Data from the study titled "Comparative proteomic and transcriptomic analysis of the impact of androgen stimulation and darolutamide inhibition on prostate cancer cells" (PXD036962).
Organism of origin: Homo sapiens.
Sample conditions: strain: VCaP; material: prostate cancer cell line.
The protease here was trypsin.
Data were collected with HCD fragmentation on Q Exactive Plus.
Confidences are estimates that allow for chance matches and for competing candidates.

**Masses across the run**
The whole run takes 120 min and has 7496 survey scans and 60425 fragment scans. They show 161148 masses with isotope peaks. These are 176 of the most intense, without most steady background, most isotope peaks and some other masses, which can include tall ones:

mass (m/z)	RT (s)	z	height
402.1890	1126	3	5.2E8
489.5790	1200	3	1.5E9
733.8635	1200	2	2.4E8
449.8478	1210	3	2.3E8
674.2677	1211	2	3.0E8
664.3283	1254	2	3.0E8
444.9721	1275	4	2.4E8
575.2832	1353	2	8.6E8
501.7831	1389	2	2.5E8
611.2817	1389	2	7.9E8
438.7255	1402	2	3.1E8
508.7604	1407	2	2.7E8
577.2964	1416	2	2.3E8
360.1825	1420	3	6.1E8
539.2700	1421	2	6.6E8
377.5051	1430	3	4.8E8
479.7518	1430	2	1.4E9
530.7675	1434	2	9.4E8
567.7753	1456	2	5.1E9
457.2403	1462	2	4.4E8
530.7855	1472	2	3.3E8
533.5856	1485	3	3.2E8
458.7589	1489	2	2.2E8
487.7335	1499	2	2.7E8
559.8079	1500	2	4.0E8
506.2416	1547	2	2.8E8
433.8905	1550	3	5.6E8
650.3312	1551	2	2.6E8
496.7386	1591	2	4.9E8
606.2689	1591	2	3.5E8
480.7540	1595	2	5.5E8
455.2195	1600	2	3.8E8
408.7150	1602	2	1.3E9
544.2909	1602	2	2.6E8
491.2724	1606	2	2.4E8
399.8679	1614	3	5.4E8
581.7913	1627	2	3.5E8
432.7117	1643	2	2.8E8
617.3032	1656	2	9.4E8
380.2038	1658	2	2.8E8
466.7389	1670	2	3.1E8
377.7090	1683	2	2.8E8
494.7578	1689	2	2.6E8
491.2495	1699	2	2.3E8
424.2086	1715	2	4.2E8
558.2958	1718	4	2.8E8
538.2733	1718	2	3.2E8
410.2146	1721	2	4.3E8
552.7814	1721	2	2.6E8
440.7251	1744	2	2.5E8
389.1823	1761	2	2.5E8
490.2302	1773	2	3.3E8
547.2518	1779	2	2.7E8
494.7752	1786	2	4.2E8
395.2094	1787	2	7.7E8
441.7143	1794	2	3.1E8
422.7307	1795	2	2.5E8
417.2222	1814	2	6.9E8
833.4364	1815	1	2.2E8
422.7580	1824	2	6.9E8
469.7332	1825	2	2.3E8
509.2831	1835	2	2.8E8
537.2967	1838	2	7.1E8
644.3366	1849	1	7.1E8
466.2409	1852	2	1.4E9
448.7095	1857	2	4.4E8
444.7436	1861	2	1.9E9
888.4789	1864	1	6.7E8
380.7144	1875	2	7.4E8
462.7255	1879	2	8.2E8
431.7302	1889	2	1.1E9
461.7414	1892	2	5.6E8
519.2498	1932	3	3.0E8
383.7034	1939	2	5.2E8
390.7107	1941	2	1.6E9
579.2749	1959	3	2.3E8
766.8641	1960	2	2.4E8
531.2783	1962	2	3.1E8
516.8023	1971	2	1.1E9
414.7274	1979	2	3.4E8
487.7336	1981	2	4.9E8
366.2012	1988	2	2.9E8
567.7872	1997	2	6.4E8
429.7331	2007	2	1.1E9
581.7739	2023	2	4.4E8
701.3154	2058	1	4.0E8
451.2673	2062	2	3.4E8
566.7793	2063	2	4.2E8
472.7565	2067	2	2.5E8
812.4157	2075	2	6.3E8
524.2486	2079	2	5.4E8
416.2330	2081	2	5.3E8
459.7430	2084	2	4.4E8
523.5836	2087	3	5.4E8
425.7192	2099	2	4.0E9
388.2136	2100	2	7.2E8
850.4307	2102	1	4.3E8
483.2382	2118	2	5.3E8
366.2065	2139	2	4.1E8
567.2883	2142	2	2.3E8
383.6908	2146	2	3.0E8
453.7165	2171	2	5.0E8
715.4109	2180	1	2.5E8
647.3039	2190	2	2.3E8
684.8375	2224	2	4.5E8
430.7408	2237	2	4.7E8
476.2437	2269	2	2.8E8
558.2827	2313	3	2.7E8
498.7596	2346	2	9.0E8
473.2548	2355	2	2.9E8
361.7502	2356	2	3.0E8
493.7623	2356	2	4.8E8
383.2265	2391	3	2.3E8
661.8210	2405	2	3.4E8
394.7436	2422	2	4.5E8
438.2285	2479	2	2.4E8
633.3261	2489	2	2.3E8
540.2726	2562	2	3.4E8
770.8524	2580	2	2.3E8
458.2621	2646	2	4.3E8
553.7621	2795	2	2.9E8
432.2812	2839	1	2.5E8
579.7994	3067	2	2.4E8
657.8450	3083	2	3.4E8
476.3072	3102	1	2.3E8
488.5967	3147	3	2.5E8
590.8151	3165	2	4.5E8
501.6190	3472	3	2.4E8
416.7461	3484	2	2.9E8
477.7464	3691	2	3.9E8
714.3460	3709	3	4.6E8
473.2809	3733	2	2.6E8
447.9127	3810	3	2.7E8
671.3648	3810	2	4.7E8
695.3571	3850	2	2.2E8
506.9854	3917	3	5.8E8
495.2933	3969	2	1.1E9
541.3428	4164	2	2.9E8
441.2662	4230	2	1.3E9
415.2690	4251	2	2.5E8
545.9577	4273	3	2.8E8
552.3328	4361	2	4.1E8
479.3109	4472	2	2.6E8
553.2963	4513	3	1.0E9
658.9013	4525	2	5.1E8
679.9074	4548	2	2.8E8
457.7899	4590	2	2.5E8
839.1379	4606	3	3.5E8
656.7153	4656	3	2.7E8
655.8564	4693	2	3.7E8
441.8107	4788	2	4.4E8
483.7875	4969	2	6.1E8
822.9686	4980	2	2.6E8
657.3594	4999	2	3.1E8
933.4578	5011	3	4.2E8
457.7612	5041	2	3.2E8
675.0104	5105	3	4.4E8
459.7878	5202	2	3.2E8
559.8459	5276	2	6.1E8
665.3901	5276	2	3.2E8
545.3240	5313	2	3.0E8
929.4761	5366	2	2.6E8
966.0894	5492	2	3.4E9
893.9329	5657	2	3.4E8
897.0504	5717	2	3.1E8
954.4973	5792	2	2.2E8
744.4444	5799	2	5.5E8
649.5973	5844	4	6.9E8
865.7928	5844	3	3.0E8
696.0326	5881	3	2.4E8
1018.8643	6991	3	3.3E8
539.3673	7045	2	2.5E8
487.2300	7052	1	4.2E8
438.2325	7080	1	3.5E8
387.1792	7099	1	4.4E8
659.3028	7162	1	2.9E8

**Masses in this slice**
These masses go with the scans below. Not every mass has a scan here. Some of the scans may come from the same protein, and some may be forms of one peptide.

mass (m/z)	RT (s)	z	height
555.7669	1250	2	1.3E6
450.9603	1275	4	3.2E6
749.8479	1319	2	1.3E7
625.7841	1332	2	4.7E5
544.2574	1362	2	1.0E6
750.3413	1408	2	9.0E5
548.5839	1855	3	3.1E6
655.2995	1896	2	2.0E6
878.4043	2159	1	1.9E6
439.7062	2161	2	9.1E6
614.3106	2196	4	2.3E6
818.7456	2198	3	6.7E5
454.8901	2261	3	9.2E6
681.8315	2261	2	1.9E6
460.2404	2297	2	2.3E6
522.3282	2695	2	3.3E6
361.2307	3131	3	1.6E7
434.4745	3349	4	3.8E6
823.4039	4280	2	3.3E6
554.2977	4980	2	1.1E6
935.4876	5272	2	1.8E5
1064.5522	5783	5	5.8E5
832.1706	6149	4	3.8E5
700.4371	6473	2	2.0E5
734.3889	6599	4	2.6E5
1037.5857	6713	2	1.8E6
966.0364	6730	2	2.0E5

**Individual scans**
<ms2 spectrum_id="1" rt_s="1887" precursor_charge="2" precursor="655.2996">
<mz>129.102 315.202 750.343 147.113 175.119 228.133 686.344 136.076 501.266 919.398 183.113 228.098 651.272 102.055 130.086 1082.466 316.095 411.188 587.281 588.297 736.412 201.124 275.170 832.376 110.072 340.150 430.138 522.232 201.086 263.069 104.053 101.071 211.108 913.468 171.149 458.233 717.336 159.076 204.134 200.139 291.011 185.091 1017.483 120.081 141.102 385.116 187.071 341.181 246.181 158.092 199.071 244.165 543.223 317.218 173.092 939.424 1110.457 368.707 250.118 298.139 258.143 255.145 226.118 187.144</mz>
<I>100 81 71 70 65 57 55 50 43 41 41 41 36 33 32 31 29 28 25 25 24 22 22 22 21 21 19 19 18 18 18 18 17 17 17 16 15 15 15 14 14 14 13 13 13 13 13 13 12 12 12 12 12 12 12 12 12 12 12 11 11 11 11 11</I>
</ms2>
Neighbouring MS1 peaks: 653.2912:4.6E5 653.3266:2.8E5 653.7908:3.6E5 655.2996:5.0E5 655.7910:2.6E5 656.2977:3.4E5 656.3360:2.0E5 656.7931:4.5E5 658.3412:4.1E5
Top candidate: LNYSDESPEAGK 99%
Assignments: 102.055: E immonium; 129.102: y1-H2O; 130.086: y1-NH3; 136.076: Y immonium; 147.113: y1; 200.139: a2; 204.134: y2; 211.108: b2-NH3; 228.133: b2; 258.143: y3-NH3; 275.170: y3; 298.139: int. PEA; 501.266: y5; 588.297: y6; 717.336: y7; 832.376: y8; 919.398: y9; 1082.466: y10

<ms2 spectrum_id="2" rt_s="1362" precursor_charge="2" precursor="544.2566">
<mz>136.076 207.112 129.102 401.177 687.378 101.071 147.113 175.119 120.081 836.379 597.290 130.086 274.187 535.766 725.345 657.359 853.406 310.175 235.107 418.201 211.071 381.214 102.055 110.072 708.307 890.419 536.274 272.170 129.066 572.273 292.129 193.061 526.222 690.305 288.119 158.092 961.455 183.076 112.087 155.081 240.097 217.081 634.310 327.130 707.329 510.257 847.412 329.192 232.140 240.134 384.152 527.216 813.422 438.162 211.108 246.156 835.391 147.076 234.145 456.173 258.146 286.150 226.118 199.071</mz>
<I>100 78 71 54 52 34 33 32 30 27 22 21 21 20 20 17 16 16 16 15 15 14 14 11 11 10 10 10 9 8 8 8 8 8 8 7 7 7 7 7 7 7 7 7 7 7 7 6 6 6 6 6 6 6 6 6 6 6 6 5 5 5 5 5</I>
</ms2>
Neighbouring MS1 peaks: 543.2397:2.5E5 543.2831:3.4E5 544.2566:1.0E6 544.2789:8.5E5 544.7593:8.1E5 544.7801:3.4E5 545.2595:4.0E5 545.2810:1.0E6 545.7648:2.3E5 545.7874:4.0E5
Top candidate: AYQQSEAYK 99%
Assignments: 101.071: Q immonium; 102.055: E immonium; 129.102: y1-H2O; 130.086: y1-NH3; 136.076: Y immonium; 147.113: y1; 207.112: a2; 235.107: b2; 288.119: int. SEA; 310.175: y2; 381.214: y3; 418.201: y7-H2O²⁺; 510.257: y4; 597.290: y5; 707.329: y6-H2O; 725.345: y6; 835.391: y7-H2O; 836.379: y7-NH3; 853.406: y7

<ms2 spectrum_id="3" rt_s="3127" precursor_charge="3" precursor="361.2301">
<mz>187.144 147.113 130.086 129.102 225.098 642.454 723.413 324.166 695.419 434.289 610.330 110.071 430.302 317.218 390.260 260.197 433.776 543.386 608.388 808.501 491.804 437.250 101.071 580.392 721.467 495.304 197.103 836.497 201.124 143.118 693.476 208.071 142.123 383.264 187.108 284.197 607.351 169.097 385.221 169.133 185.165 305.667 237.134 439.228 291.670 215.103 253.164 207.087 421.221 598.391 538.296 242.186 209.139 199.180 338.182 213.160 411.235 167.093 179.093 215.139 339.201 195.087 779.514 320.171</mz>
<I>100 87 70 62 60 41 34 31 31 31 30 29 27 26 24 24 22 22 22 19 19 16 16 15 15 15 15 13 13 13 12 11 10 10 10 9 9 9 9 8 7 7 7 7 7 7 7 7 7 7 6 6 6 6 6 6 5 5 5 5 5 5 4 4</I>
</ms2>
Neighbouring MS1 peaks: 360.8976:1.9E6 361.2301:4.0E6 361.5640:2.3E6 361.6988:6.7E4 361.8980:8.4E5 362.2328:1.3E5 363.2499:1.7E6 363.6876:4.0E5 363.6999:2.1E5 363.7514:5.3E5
Top candidate: VDIRPQLLK 98%
Assignments: 101.071: Q immonium; 129.102: y1-H2O; 130.086: y1-NH3; 147.113: y1; 187.108: a2; 187.144: y3²⁺; 215.103: b2; 242.186: y2-H2O; 260.197: y2; 339.201: int. PQL; 385.221: int. DIR; 434.289: y7²⁺; 491.804: y8²⁺; 495.304: int. IRPQ; 598.391: y5

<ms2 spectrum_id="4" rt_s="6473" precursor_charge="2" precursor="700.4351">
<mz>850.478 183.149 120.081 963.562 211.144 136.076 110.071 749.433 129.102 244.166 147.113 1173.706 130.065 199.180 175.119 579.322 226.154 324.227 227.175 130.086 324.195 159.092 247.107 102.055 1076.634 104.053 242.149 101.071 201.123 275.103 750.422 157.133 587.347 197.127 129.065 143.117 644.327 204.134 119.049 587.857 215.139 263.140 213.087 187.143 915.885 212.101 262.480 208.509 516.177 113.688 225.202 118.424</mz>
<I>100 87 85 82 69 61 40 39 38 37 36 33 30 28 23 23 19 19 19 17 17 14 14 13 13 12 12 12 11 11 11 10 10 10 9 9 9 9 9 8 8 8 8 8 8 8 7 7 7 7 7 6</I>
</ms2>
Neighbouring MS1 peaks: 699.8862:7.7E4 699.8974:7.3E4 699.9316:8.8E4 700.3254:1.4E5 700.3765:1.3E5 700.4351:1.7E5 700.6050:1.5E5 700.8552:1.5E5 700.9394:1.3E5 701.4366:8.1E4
Top candidate: LLPLLTGLFAVSR 99%
Assignments: 120.081: F immonium; 175.119: y1; 199.180: a2; 227.175: b2; 324.227: b3; 579.322: y5; 587.347: y11²⁺; 749.433: y7; 850.478: y8; 963.562: y9; 1076.634: y10; 1173.706: y11

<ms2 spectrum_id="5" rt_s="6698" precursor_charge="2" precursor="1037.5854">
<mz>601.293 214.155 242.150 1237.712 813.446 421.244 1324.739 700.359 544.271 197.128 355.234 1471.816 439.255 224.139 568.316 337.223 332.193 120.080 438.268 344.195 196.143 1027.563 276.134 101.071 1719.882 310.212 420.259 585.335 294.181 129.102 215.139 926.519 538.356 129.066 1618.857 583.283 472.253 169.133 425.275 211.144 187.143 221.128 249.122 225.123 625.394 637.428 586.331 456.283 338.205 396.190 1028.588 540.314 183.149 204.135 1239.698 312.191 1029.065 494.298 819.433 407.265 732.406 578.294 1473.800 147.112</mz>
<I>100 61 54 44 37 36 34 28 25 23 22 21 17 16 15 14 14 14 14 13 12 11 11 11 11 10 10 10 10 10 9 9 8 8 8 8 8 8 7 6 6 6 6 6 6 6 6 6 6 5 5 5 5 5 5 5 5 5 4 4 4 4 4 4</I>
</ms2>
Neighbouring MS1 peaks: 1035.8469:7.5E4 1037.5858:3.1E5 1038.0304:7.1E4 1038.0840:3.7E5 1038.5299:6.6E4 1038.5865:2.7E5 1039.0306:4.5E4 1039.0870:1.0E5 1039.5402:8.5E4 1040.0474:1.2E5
Top candidate: QIITFFSPLTILVGPN(deam)GAGK 98%
Assignments: 101.071: a1; 120.080: F immonium; 129.066: int. GA; 129.102: y1-H2O; 147.112: y1; 183.149: int. PL-CO; 187.143: int. IT-CO; 197.128: int. IT-H2O; 204.135: y2; 211.144: int. PL; 214.155: a2; 215.139: int. IT; 221.128: int. TF-CO; 224.139: b2-H2O; 225.123: b2-NH3; 242.150: b2; 249.122: int. TF; 294.181: int. PLT-H2O; 312.191: int. PLT; 332.193: y4; 337.223: b3-H2O; 338.205: b3-NH3; 355.234: b3; 396.190: int. TFF; 425.275: int. PLTI; 438.268: b4-H2O; 439.255: b4-NH3; 456.283: b4; 538.356: int. PLTIL; 544.271: y6; 585.335: b5-H2O; 586.331: b5-NH3; 601.293: y7; 637.428: int. PLTILV; 700.359: y8; 732.406: b6-H2O; 813.446: y9; 819.433: b7-H2O; 926.519: y10; 1027.563: y11; 1028.588: precursor-H2O²⁺; 1029.065: precursor-NH3²⁺; 1237.712: y13; 1324.739: y14; 1471.816: y15; 1618.857: y16

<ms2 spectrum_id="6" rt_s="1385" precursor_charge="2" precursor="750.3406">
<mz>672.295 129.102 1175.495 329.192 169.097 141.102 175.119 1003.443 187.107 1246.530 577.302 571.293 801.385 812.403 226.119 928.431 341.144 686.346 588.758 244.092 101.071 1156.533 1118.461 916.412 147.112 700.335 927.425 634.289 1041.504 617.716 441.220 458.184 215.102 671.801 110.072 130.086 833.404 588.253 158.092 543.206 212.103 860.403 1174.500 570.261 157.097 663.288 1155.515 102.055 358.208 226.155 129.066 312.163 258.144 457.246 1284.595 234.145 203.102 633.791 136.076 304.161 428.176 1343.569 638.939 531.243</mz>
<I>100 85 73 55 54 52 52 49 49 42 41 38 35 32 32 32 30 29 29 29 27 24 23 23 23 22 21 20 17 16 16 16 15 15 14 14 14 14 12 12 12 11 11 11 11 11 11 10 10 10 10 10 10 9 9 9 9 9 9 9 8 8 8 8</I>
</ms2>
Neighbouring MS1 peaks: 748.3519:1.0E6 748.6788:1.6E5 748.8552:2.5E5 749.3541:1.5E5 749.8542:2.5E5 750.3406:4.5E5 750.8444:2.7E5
Top candidate: GVPAGN(deam)SDTEGGQPGR 99%
Assignments: 101.071: Q immonium; 102.055: E immonium; 129.066: int. AG; 129.102: a2; 141.102: int. PA-CO; 157.097: b2; 158.092: y1-NH3; 169.097: int. PA; 175.119: y1; 226.119: int. QP; 226.155: a3; 244.092: int. AGN(deam); 312.163: y3-NH3; 329.192: y3; 341.144: int. PAGN(deam); 428.176: int. PAGN(deam)S; 457.246: y4; 543.206: int. PAGN(deam)SD; 571.293: y6; 588.253: y12²⁺; 663.288: y14-H2O²⁺; 672.295: y14²⁺; 700.335: y7; 801.385: y8; 916.412: y9; 1003.443: y10; 1118.461: y11; 1175.495: y12; 1246.530: y13; 1343.569: y14

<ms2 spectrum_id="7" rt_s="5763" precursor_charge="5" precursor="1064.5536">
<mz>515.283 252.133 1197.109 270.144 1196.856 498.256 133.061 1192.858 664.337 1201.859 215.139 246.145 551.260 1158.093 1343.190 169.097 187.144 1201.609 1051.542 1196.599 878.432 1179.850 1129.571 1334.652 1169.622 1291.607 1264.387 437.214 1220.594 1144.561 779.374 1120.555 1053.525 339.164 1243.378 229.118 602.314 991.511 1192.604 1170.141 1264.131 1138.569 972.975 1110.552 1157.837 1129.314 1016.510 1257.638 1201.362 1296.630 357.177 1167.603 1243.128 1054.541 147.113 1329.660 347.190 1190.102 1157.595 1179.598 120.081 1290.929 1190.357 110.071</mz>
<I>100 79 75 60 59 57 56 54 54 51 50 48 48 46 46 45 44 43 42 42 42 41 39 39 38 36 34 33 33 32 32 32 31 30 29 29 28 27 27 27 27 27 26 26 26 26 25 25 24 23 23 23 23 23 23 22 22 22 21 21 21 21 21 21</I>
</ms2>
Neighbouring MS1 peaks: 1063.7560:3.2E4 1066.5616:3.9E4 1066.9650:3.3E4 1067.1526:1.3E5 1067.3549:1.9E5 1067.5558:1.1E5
Top candidate: no reliable match

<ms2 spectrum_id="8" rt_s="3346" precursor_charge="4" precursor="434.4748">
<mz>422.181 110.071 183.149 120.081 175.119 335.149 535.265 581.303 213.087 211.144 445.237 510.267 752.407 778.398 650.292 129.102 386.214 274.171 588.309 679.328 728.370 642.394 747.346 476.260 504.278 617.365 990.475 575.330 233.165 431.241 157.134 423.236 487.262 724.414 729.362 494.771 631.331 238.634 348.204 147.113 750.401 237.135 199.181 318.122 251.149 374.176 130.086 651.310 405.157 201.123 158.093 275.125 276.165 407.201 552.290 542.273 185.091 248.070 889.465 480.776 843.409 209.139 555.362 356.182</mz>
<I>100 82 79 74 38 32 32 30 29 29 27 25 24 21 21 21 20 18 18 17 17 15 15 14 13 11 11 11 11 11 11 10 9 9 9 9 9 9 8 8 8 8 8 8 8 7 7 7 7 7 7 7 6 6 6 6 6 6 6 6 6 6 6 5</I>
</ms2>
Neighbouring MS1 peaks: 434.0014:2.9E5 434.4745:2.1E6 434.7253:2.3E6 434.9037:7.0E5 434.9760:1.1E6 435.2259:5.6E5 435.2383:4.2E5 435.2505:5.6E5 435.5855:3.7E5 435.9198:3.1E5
Top candidate: PIFGSLHHVPDLSC(cam)R 99%
Assignments: 110.071: H immonium; 120.081: F immonium; 158.093: y1-NH3; 175.119: y1; 183.149: a2; 185.091: int. PD-CO; 201.123: int. SL; 209.139: int. HV-CO; 211.144: b2; 213.087: int. PD; 237.135: int. HV; 248.070: int. SC(cam); 251.149: int. LH; 275.125: int. HH; 318.122: y2-NH3; 335.149: y2; 374.176: y6²⁺; 405.157: y3-NH3; 422.181: y3; 445.237: b8²⁺; 494.771: b9²⁺; 535.265: y4; 650.292: y5; 724.414: a7; 747.346: y6; 752.407: b7; 889.465: b8

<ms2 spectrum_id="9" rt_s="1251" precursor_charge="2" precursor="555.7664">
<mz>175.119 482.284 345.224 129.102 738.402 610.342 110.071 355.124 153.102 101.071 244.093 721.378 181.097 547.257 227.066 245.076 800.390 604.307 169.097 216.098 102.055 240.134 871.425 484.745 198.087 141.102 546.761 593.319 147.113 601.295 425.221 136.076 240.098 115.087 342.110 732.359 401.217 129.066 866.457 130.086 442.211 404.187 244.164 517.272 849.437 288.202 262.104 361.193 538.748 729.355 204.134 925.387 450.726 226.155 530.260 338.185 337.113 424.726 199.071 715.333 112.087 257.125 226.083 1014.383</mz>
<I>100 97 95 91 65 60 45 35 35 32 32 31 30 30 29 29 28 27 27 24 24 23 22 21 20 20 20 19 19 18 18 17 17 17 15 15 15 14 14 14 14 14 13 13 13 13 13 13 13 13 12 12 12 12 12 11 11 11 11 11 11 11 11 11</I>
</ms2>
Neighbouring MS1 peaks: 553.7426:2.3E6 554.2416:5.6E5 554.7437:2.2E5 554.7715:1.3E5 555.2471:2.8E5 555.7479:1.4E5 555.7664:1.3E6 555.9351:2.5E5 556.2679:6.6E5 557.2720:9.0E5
Top candidate: (fo)-ESQQQHGLR 85%
Assignments: 101.071: Q immonium; 102.055: E immonium; 110.071: H immonium; 112.087: R-NH3 immonium; 175.119: y1; 198.087: int. SQ-H2O; 216.098: int. SQ; 227.066: b2-H2O; 245.076: b2; 257.125: int. QQ; 288.202: y2; 345.224: y3; 355.124: b3-H2O; 361.193: y6-NH3²⁺; 425.221: y7-NH3²⁺; 482.284: y4; 546.761: precursor-H2O²⁺; 547.257: precursor-NH3²⁺; 593.319: y5-NH3; 610.342: y5; 721.378: y6-NH3; 738.402: y6; 849.437: y7-NH3; 866.457: y7

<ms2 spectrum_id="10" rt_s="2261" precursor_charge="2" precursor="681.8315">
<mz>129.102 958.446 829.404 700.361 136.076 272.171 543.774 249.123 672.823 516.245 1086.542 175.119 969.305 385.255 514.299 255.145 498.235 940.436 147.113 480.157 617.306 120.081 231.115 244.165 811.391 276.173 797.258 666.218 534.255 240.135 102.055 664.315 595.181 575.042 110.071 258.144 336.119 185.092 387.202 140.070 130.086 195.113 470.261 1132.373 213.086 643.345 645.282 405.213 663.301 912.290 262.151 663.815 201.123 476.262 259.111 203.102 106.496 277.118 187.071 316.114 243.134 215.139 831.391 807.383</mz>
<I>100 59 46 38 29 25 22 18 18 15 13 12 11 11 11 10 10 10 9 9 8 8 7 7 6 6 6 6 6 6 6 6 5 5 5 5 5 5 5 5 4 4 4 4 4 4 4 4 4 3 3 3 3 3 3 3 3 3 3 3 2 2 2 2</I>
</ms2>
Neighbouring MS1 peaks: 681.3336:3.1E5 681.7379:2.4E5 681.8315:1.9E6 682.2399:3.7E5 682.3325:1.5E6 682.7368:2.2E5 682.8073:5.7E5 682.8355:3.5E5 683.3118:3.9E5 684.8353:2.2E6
Top candidate: EFKEEGEEIPR 99%
Assignments: 102.055: a1; 120.081: F immonium; 175.119: y1; 187.071: int. EG; 215.139: int. EI-CO; 240.135: int. KE-H2O; 243.134: int. EI; 249.123: a2; 255.145: y2-NH3; 258.144: int. KE; 272.171: y2; 276.173: int. FK; 277.118: b2; 316.114: int. EEG; 385.255: y3; 387.202: b3-H2O; 405.213: b3; 514.299: y4; 516.245: b4-H2O; 534.255: b4; 543.774: y9²⁺; 617.306: y10²⁺; 643.345: y5; 645.282: b5-H2O; 663.301: b5; 672.823: precursor-H2O²⁺; 700.361: y6; 811.391: y7-H2O; 829.404: y7; 940.436: y8-H2O; 958.446: y8; 1086.542: y9

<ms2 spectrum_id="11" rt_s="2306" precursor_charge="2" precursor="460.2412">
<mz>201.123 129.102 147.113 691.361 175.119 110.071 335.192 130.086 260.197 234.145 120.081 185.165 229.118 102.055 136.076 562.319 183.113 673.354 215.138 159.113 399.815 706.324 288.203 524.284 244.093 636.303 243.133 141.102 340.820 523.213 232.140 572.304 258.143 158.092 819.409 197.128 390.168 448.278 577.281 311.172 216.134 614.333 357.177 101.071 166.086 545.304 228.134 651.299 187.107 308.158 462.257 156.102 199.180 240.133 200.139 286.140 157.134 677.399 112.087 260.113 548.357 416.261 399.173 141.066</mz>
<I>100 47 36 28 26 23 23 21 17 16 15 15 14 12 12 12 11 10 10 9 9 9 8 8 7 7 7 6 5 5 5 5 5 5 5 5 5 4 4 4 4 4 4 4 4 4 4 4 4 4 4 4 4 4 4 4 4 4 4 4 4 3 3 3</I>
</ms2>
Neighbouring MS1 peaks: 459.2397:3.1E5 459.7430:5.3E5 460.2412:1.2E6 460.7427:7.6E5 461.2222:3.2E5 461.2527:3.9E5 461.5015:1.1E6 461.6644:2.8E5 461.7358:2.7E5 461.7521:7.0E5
Top candidate: DLENITSK 99%
Assignments: 102.055: E immonium; 129.102: y1-H2O; 130.086: y1-NH3; 147.113: y1; 197.128: int. IT-H2O; 200.139: int. NI-CO; 201.123: a2; 215.138: int. IT; 216.134: y2-H2O; 228.134: int. NI; 229.118: b2; 234.145: y2; 243.133: int. LE; 244.093: int. EN; 335.192: y3; 357.177: int. LEN; 448.278: y4; 562.319: y5; 673.354: y6-H2O; 691.361: y6

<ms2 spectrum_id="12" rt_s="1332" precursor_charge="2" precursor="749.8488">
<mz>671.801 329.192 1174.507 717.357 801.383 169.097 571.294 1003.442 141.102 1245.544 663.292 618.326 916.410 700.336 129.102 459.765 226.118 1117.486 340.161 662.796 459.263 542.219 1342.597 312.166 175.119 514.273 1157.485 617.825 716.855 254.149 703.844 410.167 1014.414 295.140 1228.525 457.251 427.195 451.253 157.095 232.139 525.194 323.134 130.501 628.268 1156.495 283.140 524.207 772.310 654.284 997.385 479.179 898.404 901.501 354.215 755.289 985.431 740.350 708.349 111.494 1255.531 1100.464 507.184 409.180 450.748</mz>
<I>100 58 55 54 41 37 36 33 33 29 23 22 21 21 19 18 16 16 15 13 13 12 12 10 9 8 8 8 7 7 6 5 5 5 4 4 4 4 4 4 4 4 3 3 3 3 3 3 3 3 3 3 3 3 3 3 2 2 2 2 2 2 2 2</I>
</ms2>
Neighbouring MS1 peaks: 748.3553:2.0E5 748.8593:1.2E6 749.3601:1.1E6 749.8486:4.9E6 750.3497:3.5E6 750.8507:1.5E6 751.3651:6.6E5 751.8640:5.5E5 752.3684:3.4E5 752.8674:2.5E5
Relative to scan 6, the neutral mass is about 0.98 Da lighter. Recurring here: scan 6's y1, y3, y4, y6, y7, y8, y9 and y10. Shifted by that mass, divided by the ion's charge: scan 6's y11 to 1117.486, y12 to 1174.507, y13 to 1245.544, y14 to 1342.597, y14²⁺ to 671.801.
Top candidate: GVPAGNSDTEGGQPGR 99%
Assignments: 129.102: a2; 141.102: int. PA-CO; 157.095: b2; 169.097: int. PA; 175.119: y1; 226.118: int. QP; 232.139: y2; 254.149: b3; 283.140: int. GQP; 312.166: y3-NH3; 329.192: y3; 340.161: int. PAGN; 427.195: int. PAGNS; 457.251: y4; 514.273: y5; 542.219: int. PAGNSD; 571.294: y6; 662.796: y14-H2O²⁺; 663.292: y14-NH3²⁺; 671.801: y14²⁺; 700.336: y7; 801.383: y8; 898.404: y9-H2O; 916.410: y9; 1003.442: y10; 1100.464: y11-NH3; 1117.486: y11; 1156.495: y12-H2O; 1157.485: y12-NH3; 1174.507: y12; 1228.525: y13-NH3; 1245.544: y13; 1342.597: y14

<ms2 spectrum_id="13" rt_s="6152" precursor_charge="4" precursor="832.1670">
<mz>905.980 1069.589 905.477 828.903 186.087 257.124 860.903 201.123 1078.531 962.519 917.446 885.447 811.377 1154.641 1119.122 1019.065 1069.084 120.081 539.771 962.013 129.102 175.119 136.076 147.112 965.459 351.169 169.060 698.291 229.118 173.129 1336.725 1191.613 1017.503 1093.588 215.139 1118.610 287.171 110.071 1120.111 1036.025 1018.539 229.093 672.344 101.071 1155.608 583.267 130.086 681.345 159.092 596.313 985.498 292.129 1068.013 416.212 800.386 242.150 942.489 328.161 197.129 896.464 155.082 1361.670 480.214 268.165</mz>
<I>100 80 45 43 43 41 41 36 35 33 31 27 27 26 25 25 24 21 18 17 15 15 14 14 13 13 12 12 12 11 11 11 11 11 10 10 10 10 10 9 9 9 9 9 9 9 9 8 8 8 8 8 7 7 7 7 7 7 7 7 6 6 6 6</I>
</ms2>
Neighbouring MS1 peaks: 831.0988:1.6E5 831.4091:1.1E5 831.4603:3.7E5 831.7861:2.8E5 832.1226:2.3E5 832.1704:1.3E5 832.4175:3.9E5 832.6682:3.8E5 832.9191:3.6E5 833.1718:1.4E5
Top candidate: DISMNHLPGLLTSLLGLRPEC(cam)EQSALEGM(ox)K 90%
Assignments: 101.071: Q immonium; 110.071: H immonium; 129.102: y1-H2O; 130.086: y1-NH3; 147.112: y1; 201.123: a2; 229.118: b2; 268.165: int. LPG; 287.171: y3-CH4SO; 351.169: y3; 416.212: y4-CH4SO; 480.214: y4; 539.771: b10²⁺; 596.313: b11²⁺; 681.345: b13-H2O²⁺; 698.291: b6; 811.377: b7; 828.903: y15-CH4SO²⁺; 860.903: y15²⁺; 885.447: y16-CH4SO²⁺; 917.446: y16²⁺; 965.459: b9; 985.498: y18-CH4SO²⁺; 1017.503: y18²⁺; 1078.531: b10; 1191.613: b11

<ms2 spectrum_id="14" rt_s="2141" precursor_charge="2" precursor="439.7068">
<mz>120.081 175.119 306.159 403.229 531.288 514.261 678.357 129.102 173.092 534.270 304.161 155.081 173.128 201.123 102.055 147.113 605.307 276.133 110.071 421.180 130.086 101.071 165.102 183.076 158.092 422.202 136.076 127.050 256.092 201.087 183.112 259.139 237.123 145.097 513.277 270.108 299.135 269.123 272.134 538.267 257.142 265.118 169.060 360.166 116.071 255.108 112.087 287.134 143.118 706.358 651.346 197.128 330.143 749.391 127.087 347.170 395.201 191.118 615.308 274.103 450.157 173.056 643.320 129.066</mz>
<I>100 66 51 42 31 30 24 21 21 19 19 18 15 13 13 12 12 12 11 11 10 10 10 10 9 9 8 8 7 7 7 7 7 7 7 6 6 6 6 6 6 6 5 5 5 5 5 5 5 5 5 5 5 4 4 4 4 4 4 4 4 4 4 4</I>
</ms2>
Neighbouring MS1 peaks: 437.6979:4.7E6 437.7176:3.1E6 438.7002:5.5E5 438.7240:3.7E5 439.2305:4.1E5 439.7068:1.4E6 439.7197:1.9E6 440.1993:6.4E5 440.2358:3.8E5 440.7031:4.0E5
Top candidate: GDTALDMR 99%
Assignments: 112.087: R-NH3 immonium; 158.092: y1-NH3; 173.056: b2; 175.119: y1; 256.092: b3-H2O; 274.103: b3; 306.159: y2; 534.270: y4; 605.307: y5; 706.358: y6

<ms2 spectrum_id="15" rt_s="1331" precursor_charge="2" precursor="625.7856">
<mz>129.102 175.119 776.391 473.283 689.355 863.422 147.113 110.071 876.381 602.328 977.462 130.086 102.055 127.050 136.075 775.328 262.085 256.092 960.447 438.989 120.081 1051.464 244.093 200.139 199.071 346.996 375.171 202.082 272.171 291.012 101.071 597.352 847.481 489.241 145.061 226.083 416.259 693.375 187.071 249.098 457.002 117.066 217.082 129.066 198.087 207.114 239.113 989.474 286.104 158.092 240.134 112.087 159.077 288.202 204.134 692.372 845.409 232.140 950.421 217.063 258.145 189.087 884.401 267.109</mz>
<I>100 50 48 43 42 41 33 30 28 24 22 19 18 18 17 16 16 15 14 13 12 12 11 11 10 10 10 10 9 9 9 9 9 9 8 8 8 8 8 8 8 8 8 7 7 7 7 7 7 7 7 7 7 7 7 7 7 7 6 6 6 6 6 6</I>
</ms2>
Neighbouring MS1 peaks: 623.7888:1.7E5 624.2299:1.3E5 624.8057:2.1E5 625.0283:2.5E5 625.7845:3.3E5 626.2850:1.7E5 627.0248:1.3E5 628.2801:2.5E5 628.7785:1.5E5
Top candidate: GSENSSSEGGALR 99%
Assignments: 102.055: E immonium; 112.087: R-NH3 immonium; 117.066: a2; 127.050: b2-H2O; 145.061: b2; 158.092: y1-NH3; 175.119: y1; 226.083: int. EGG-H2O; 244.093: int. EGG; 256.092: b3-H2O; 288.202: y2; 416.259: y4; 473.283: y5; 602.328: y6; 689.355: y7; 776.391: y8; 845.409: y9-H2O; 863.422: y9; 977.462: y10

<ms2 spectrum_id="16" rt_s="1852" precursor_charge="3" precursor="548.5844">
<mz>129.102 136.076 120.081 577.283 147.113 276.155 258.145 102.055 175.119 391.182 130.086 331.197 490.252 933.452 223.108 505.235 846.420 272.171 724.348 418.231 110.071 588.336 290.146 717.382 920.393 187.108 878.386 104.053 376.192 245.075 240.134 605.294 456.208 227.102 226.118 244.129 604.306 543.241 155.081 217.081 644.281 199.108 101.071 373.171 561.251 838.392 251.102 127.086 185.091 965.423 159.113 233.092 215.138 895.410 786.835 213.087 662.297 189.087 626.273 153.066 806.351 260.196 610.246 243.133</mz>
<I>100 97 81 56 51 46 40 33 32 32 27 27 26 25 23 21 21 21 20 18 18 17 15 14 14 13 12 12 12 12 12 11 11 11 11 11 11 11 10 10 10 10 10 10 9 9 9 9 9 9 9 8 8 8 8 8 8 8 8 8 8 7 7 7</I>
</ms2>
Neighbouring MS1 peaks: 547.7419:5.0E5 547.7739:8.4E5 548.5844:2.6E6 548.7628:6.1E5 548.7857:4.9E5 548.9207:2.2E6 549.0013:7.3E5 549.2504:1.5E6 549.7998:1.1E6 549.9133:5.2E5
Top candidate: KDETSTSGNFSVDEK 99%
Assignments: 102.055: E immonium; 120.081: F immonium; 129.102: y1-H2O; 130.086: y1-NH3; 147.113: y1; 159.113: int. SV-CO; 187.108: int. SV; 189.087: int. TS; 217.081: int. DE-CO; 226.118: b2-H2O; 227.102: b2-NH3; 244.129: b2; 245.075: int. DE; 258.145: y2-H2O; 276.155: y2; 373.171: b3; 391.182: y3; 456.208: b4-H2O; 490.252: y4; 543.241: b5-H2O; 561.251: b5; 577.283: y5; 644.281: b6-H2O; 662.297: b6; 724.348: y6; 806.351: b8; 838.392: y7; 878.386: y8-NH3; 895.410: y8; 920.393: b9; 965.423: y9-NH3

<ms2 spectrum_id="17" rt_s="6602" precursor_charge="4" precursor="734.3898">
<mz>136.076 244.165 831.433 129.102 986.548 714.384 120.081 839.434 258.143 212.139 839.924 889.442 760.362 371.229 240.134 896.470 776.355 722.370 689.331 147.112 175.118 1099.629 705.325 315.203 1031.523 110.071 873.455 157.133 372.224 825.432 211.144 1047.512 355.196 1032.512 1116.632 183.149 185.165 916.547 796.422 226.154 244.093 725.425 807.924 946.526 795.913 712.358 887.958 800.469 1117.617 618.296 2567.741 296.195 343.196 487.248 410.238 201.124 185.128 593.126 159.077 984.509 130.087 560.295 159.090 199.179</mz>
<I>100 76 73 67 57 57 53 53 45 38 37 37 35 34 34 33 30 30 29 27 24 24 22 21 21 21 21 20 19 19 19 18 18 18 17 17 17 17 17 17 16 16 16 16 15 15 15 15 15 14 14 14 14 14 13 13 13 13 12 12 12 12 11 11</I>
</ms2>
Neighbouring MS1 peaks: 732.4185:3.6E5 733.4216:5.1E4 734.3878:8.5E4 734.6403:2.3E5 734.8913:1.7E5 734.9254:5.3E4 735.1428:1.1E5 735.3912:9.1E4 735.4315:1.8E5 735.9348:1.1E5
Top candidate: KSGEKPLLGGSLMEYAILSAIAAM(ox)NEPK 90%
Assignments: 129.102: y1-H2O; 130.087: y1-NH3; 136.076: Y immonium; 147.112: y1; 226.154: y2-H2O; 240.134: int. GSL-H2O; 244.165: y2; 258.143: int. GSL; 343.196: int. SAIA; 355.196: y3-H2O; 487.248: y4; 705.325: y6; 712.358: y7-CH4SO; 714.384: b14²⁺; 776.355: y7; 795.913: b15²⁺; 796.422: b15²⁺ isotope; 831.433: b16²⁺; 887.958: b17²⁺; 889.442: y8; 984.509: y18²⁺; 1032.512: y20-H2O²⁺; 1047.512: y10

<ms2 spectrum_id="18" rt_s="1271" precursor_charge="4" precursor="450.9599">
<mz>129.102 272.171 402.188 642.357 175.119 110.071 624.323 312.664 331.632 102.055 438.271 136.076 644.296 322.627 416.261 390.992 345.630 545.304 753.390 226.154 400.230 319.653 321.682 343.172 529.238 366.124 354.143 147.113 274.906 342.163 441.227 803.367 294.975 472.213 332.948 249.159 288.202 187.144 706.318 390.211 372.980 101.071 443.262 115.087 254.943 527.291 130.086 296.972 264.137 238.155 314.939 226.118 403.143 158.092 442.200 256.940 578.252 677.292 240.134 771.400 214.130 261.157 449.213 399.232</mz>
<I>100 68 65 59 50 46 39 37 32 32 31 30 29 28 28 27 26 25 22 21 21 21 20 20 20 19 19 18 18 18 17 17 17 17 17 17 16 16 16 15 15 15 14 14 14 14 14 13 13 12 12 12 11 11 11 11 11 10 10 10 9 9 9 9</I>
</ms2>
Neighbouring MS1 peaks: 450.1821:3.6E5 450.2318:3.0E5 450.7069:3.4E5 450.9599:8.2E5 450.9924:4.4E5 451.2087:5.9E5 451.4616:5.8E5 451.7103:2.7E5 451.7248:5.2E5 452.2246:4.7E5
Top candidate: RGEEGHDPKEPEQLR and an aluminium ion in place of three protons (+23.958 Da), position not fixed by the fragments 90%
Assignments: 101.071: Q immonium; 102.055: E immonium; 110.071: H immonium; 158.092: y1-NH3; 175.119: y1; 214.130: b2; 288.202: y2; 321.682: y5²⁺; 343.172: b3; 399.232: y3-NH3; 403.143: b7²⁺; 416.261: y3; 472.213: b4; 527.291: y4-H2O; 529.238: b5; 545.304: y4; 642.357: y5; 753.390: y6-H2O; 771.400: y6

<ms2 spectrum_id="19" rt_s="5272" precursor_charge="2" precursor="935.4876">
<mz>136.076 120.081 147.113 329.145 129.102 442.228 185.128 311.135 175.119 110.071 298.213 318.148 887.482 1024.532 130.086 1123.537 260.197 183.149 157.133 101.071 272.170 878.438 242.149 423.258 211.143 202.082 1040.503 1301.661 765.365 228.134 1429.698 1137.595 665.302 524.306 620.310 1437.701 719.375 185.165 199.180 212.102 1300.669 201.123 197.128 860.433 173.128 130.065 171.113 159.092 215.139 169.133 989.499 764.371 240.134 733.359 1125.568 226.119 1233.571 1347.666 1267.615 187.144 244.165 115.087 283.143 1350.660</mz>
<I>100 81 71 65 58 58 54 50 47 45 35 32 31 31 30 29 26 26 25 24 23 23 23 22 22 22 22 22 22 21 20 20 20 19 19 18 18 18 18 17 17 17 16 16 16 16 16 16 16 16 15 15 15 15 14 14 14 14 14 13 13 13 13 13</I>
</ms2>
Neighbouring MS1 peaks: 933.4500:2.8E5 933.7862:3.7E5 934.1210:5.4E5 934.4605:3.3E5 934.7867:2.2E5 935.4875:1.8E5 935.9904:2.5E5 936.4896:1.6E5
Top candidate: (fo)-VSNLQYLHSYLTYIK 90%
Assignments: 101.071: Q immonium; 110.071: H immonium; 129.102: y1-H2O; 130.086: y1-NH3; 136.076: Y immonium; 147.113: y1; 260.197: y2; 311.135: b3-H2O; 329.145: b3; 423.258: y3; 442.228: b4; 524.306: y4; 733.359: b6; 887.482: y7; 1024.532: y8; 1233.571: b10; 1300.669: y10; 1429.698: b12-H2O

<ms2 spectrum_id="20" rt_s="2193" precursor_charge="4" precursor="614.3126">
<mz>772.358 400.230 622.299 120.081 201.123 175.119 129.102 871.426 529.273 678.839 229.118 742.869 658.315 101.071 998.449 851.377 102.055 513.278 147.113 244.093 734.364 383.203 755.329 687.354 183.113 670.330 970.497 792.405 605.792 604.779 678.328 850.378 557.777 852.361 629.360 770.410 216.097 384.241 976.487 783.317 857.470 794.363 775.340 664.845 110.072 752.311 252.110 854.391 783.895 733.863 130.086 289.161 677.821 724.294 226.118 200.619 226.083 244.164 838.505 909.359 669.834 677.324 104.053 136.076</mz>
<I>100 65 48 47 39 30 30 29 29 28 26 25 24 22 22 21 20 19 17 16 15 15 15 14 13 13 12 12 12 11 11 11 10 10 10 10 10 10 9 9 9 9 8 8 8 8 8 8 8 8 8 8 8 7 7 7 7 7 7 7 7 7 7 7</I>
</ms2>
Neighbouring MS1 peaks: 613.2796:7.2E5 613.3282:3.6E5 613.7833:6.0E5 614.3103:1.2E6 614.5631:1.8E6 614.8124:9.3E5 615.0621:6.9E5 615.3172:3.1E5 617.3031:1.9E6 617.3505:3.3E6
Top candidate: RQVEKEETNEIQVVNEEPQR 99%
Assignments: 101.071: Q immonium; 102.055: E immonium; 175.119: y1; 200.619: y3²⁺; 201.123: int. VE-CO; 216.097: int. TN; 226.083: int. NE-H2O; 226.118: int. PQ; 229.118: int. VE; 244.093: int. NE; 383.203: y3-NH3; 400.230: y3; 513.278: b4; 529.273: y4; 557.777: b9²⁺; 622.299: b10²⁺; 658.315: y5; 669.834: b11-H2O²⁺; 670.330: b11-NH3²⁺; 678.839: b11²⁺; 733.863: b12-H2O²⁺; 742.869: b12²⁺; 755.329: y6-NH3; 770.410: b6; 772.358: y6; 783.895: b13-NH3²⁺; 792.405: b13²⁺; 871.426: y7; 970.497: y8

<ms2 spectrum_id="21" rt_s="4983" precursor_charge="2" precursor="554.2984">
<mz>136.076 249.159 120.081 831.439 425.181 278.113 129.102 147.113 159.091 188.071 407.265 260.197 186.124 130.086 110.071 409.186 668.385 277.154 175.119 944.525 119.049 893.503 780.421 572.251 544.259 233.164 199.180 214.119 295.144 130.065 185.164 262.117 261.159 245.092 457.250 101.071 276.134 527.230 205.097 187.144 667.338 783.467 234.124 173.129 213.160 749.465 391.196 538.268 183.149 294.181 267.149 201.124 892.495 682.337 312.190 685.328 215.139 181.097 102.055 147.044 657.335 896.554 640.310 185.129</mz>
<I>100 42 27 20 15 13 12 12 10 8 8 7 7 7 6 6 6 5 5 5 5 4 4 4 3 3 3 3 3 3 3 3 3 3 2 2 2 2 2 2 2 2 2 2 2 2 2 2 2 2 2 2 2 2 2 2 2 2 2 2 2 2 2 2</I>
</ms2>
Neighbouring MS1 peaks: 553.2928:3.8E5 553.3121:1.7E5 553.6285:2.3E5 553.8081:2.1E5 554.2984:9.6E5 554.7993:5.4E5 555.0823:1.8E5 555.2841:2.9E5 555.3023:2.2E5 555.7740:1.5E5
Top candidate: YLYNFFLK 99%
Assignments: 120.081: F immonium; 129.102: y1-H2O; 130.086: y1-NH3; 136.076: Y immonium; 147.113: y1; 233.164: int. FL-CO; 234.124: int. NF-CO; 249.159: a2; 260.197: y2; 261.159: int. FL; 262.117: int. NF; 267.149: int. FF-CO; 277.154: b2; 278.113: int. YN; 295.144: int. FF; 391.196: int. LYN; 407.265: y3; 409.186: int. NFF; 425.181: int. YNF; 538.268: int. LYNF; 572.251: int. YNFF; 831.439: y6; 944.525: y7

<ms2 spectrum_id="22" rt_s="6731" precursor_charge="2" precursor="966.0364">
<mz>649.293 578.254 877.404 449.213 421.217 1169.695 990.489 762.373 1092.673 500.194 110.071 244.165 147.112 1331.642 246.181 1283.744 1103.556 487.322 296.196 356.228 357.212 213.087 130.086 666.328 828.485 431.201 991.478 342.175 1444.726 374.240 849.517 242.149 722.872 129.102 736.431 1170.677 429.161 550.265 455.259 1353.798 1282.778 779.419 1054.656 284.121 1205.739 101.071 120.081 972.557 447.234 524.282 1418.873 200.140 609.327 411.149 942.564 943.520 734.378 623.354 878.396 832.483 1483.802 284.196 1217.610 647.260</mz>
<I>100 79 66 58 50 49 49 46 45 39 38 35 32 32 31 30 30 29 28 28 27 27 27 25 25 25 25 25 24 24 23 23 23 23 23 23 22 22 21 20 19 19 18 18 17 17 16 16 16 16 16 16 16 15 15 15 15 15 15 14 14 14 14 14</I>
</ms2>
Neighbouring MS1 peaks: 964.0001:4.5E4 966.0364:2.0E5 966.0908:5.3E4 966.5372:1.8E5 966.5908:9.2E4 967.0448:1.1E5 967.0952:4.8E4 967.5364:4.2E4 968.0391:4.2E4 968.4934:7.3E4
Top candidate: EIS(-h2o)HEAIDLINNLLQVK 50%; else E(-h2o)ISHEAIDLINNLLQVK 35%
Positional isomers that this scan does not fully resolve.
Assignments (best match): 101.071: Q immonium; 110.071: H immonium; 129.102: y1-H2O; 130.086: y1-NH3; 147.112: y1; 242.149: int. LQ; 246.181: y2; 342.175: int. INN; 356.228: y3-H2O; 357.212: y3-NH3; 374.240: y3; 421.217: a4; 431.201: b4-H2O; 449.213: b4; 455.259: int. LINN; 487.322: y4; 578.254: b5; 649.293: b6; 666.328: b12²⁺; 722.872: b13²⁺; 734.378: a7; 762.373: b7; 779.419: b14²⁺; 828.485: y7; 877.404: b8; 990.489: b9; 1054.656: y9; 1103.556: b10; 1169.695: y10; 1217.610: b11; 1282.778: y11; 1331.642: b12; 1353.798: y12; 1444.726: b13

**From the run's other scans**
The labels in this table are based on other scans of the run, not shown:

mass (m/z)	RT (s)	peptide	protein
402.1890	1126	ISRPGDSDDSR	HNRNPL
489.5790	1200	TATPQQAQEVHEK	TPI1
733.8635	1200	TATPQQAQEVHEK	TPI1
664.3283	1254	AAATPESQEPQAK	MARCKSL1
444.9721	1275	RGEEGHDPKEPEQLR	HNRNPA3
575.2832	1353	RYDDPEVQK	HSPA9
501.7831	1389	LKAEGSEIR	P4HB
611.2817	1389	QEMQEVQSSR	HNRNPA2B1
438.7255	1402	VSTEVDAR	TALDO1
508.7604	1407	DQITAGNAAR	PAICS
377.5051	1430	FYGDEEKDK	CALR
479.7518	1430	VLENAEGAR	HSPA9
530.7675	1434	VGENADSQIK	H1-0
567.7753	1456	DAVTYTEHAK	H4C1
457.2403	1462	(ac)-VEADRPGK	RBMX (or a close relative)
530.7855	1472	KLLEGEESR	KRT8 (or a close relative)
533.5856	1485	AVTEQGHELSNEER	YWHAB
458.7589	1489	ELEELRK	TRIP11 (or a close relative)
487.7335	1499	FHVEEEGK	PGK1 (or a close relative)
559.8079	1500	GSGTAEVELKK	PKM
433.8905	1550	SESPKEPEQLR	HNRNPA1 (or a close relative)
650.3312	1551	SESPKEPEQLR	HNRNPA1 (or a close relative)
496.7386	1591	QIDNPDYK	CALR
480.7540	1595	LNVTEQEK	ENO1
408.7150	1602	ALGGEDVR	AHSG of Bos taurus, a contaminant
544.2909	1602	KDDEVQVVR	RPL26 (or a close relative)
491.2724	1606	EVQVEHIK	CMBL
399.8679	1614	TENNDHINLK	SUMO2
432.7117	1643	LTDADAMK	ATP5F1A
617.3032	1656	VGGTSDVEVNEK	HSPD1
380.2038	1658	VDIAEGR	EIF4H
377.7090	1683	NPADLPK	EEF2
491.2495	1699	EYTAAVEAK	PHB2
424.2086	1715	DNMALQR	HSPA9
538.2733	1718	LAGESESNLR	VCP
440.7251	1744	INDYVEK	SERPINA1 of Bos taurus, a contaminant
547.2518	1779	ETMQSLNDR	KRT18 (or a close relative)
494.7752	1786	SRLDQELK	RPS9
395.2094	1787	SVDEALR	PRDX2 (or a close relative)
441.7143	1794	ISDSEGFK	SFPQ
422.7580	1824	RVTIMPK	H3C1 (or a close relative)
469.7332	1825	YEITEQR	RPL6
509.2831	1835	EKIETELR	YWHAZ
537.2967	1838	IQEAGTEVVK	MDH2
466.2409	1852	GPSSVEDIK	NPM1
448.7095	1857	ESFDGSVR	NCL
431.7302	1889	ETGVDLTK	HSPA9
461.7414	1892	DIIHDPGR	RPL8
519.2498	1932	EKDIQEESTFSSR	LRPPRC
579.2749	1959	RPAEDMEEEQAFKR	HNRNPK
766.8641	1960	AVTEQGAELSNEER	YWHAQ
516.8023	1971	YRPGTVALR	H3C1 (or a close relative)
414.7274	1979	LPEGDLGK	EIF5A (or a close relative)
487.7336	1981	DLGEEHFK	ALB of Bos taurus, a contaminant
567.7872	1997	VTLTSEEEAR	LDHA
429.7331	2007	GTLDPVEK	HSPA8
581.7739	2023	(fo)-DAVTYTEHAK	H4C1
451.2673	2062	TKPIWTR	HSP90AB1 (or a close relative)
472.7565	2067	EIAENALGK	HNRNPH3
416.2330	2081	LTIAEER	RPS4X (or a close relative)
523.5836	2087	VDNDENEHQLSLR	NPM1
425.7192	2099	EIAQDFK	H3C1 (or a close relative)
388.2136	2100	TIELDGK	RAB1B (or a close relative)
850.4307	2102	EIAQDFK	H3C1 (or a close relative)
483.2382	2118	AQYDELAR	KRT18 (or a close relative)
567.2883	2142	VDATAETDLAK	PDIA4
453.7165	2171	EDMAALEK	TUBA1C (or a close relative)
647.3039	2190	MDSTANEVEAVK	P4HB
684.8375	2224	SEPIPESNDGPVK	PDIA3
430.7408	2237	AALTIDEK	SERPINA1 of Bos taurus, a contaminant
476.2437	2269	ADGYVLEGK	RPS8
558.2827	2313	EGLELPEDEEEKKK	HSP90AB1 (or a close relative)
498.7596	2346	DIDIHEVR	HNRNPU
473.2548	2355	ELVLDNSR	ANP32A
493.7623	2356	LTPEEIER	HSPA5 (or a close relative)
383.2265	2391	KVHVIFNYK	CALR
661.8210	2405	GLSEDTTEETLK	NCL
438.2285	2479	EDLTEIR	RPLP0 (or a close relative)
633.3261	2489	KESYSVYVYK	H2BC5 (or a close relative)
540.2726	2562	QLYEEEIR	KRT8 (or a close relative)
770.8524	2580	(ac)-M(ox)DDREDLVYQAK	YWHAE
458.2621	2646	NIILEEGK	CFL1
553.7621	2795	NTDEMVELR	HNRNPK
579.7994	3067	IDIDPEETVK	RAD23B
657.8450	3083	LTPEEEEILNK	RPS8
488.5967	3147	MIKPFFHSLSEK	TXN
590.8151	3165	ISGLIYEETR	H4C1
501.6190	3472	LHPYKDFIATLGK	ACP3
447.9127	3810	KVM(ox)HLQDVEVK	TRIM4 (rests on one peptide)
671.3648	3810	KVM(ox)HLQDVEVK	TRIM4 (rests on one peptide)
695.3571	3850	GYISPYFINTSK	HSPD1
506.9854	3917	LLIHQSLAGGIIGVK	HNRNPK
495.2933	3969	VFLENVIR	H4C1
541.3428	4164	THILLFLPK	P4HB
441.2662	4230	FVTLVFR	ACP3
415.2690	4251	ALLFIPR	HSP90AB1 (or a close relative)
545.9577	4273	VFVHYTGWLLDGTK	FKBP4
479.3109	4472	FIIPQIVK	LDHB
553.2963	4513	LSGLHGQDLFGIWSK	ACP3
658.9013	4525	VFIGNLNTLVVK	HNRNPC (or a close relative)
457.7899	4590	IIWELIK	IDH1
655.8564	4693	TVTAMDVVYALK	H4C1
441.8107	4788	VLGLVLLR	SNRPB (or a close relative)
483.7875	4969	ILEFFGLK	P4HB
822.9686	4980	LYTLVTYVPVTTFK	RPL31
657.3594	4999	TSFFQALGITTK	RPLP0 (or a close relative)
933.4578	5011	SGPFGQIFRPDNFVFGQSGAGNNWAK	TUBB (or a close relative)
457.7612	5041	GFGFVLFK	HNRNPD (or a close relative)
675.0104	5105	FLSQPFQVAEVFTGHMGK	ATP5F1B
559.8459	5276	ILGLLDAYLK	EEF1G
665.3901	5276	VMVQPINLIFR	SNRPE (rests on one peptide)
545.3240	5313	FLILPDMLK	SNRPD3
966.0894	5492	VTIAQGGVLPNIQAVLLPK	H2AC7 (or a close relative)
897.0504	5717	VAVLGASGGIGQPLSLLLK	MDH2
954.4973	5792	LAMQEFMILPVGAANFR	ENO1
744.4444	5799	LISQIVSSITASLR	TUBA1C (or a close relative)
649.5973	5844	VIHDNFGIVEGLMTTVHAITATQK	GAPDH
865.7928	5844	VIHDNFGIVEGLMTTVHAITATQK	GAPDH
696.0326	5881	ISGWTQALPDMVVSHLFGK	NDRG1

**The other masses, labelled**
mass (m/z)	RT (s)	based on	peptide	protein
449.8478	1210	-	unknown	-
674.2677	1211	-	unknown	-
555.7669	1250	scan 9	(fo)-ESQQQHGLR	SRP68
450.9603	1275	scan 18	RGEEGHDPKEPEQLR with an aluminium ion in place of three protons (+23.958 Da) (unlocalised)	HNRNPA3
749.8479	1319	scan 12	GVPAGNSDTEGGQPGR	ACIN1
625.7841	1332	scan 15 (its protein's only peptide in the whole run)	GSENSSSEGGALR	MCF2L (rests on one peptide)
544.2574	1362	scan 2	AYQQSEAYK	HMG20B
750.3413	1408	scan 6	GVPAGN(deam)SDTEGGQPGR	ACIN1
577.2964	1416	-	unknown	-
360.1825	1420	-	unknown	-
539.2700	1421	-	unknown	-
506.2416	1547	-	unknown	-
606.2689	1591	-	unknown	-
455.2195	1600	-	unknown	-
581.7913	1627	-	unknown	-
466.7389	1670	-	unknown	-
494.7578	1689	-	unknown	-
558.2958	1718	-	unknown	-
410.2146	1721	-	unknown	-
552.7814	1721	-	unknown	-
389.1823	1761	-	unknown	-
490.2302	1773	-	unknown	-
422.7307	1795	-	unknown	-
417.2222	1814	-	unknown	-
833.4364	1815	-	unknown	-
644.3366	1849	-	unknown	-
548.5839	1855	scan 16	KDETSTSGNFSVDEK	GCFC2
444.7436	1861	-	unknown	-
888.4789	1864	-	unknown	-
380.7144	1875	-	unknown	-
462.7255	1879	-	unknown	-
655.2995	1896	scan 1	LNYSDESPEAGK	SENP6
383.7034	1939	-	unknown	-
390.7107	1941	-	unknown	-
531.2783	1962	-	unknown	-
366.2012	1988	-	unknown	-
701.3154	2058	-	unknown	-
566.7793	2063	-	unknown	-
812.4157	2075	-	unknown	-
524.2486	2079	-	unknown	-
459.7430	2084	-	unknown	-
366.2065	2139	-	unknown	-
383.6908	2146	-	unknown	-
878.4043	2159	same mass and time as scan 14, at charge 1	GDTALDMR	RAD50
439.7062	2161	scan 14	GDTALDMR	RAD50
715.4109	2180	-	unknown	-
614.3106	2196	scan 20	RQVEKEETNEIQVVNEEPQR	GOLM1
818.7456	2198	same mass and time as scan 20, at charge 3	RQVEKEETNEIQVVNEEPQR	GOLM1
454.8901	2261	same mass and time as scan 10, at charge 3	EFKEEGEEIPR	ACIN1
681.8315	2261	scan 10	EFKEEGEEIPR	ACIN1
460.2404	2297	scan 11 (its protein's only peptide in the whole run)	DLENITSK	SSH2 (rests on one peptide)
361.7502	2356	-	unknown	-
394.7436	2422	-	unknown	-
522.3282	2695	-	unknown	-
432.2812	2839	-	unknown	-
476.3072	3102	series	probably an ethoxylated polymer, in a series 44.026 Da apart in neutral mass	-
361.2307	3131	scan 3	VDIRPQLLK	HP1BP3
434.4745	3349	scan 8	PIFGSLHHVPDLSC(cam)R	NEK9
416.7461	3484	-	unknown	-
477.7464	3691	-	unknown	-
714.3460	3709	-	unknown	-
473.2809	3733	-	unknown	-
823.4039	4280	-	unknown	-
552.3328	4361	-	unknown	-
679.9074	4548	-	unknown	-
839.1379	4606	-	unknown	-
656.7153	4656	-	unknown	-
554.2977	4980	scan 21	YLYNFFLK	TBCK
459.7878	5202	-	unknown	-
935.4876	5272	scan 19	(fo)-VSNLQYLHSYLTYIK	SRP68
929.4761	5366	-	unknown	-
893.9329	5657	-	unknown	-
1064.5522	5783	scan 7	unknown	-
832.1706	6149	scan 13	DISMNHLPGLLTSLLGLRPEC(cam)EQSALEGM(ox)K	PELP1
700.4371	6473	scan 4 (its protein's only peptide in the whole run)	LLPLLTGLFAVSR	TMEM79 (rests on one peptide)
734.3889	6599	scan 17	KSGEKPLLGGSLMEYAILSAIAAM(ox)NEPK	HP1BP3
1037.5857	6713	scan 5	QIITFFSPLTILVGPN(deam)GAGK	RAD50
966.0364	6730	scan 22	EIS(-h2o)HEAIDLINNLLQVK (site uncertain)	PRKD1
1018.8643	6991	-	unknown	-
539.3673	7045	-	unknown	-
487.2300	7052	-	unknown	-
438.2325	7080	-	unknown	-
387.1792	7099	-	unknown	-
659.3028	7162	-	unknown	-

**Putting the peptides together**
- Scans 3 and 17: 2 peptides of Heterochromatin protein 1-binding protein 3 (HP1BP3, Q5SSJ5). These scans cover residues 294-302 and 330-357 of its 553 residues.
- Scans 5 and 14: 2 peptides of DNA repair protein RAD50 (RAD50, Q92878). These scans cover residues 23-42 and 1191-1198 of its 1312 residues.
- Scans 6, 10 and 12: 2 peptides of Apoptotic chromatin condensation inducer in the nucleus (ACIN1, Q9UKV3). These scans cover residues 303-313 and 832-847 of its 1341 residues.
- Scans 9 and 19: 2 peptides of Signal recognition particle subunit SRP68 (SRP68, Q9UHB9). These scans cover residues 68-76 and 373-387 of its 627 residues.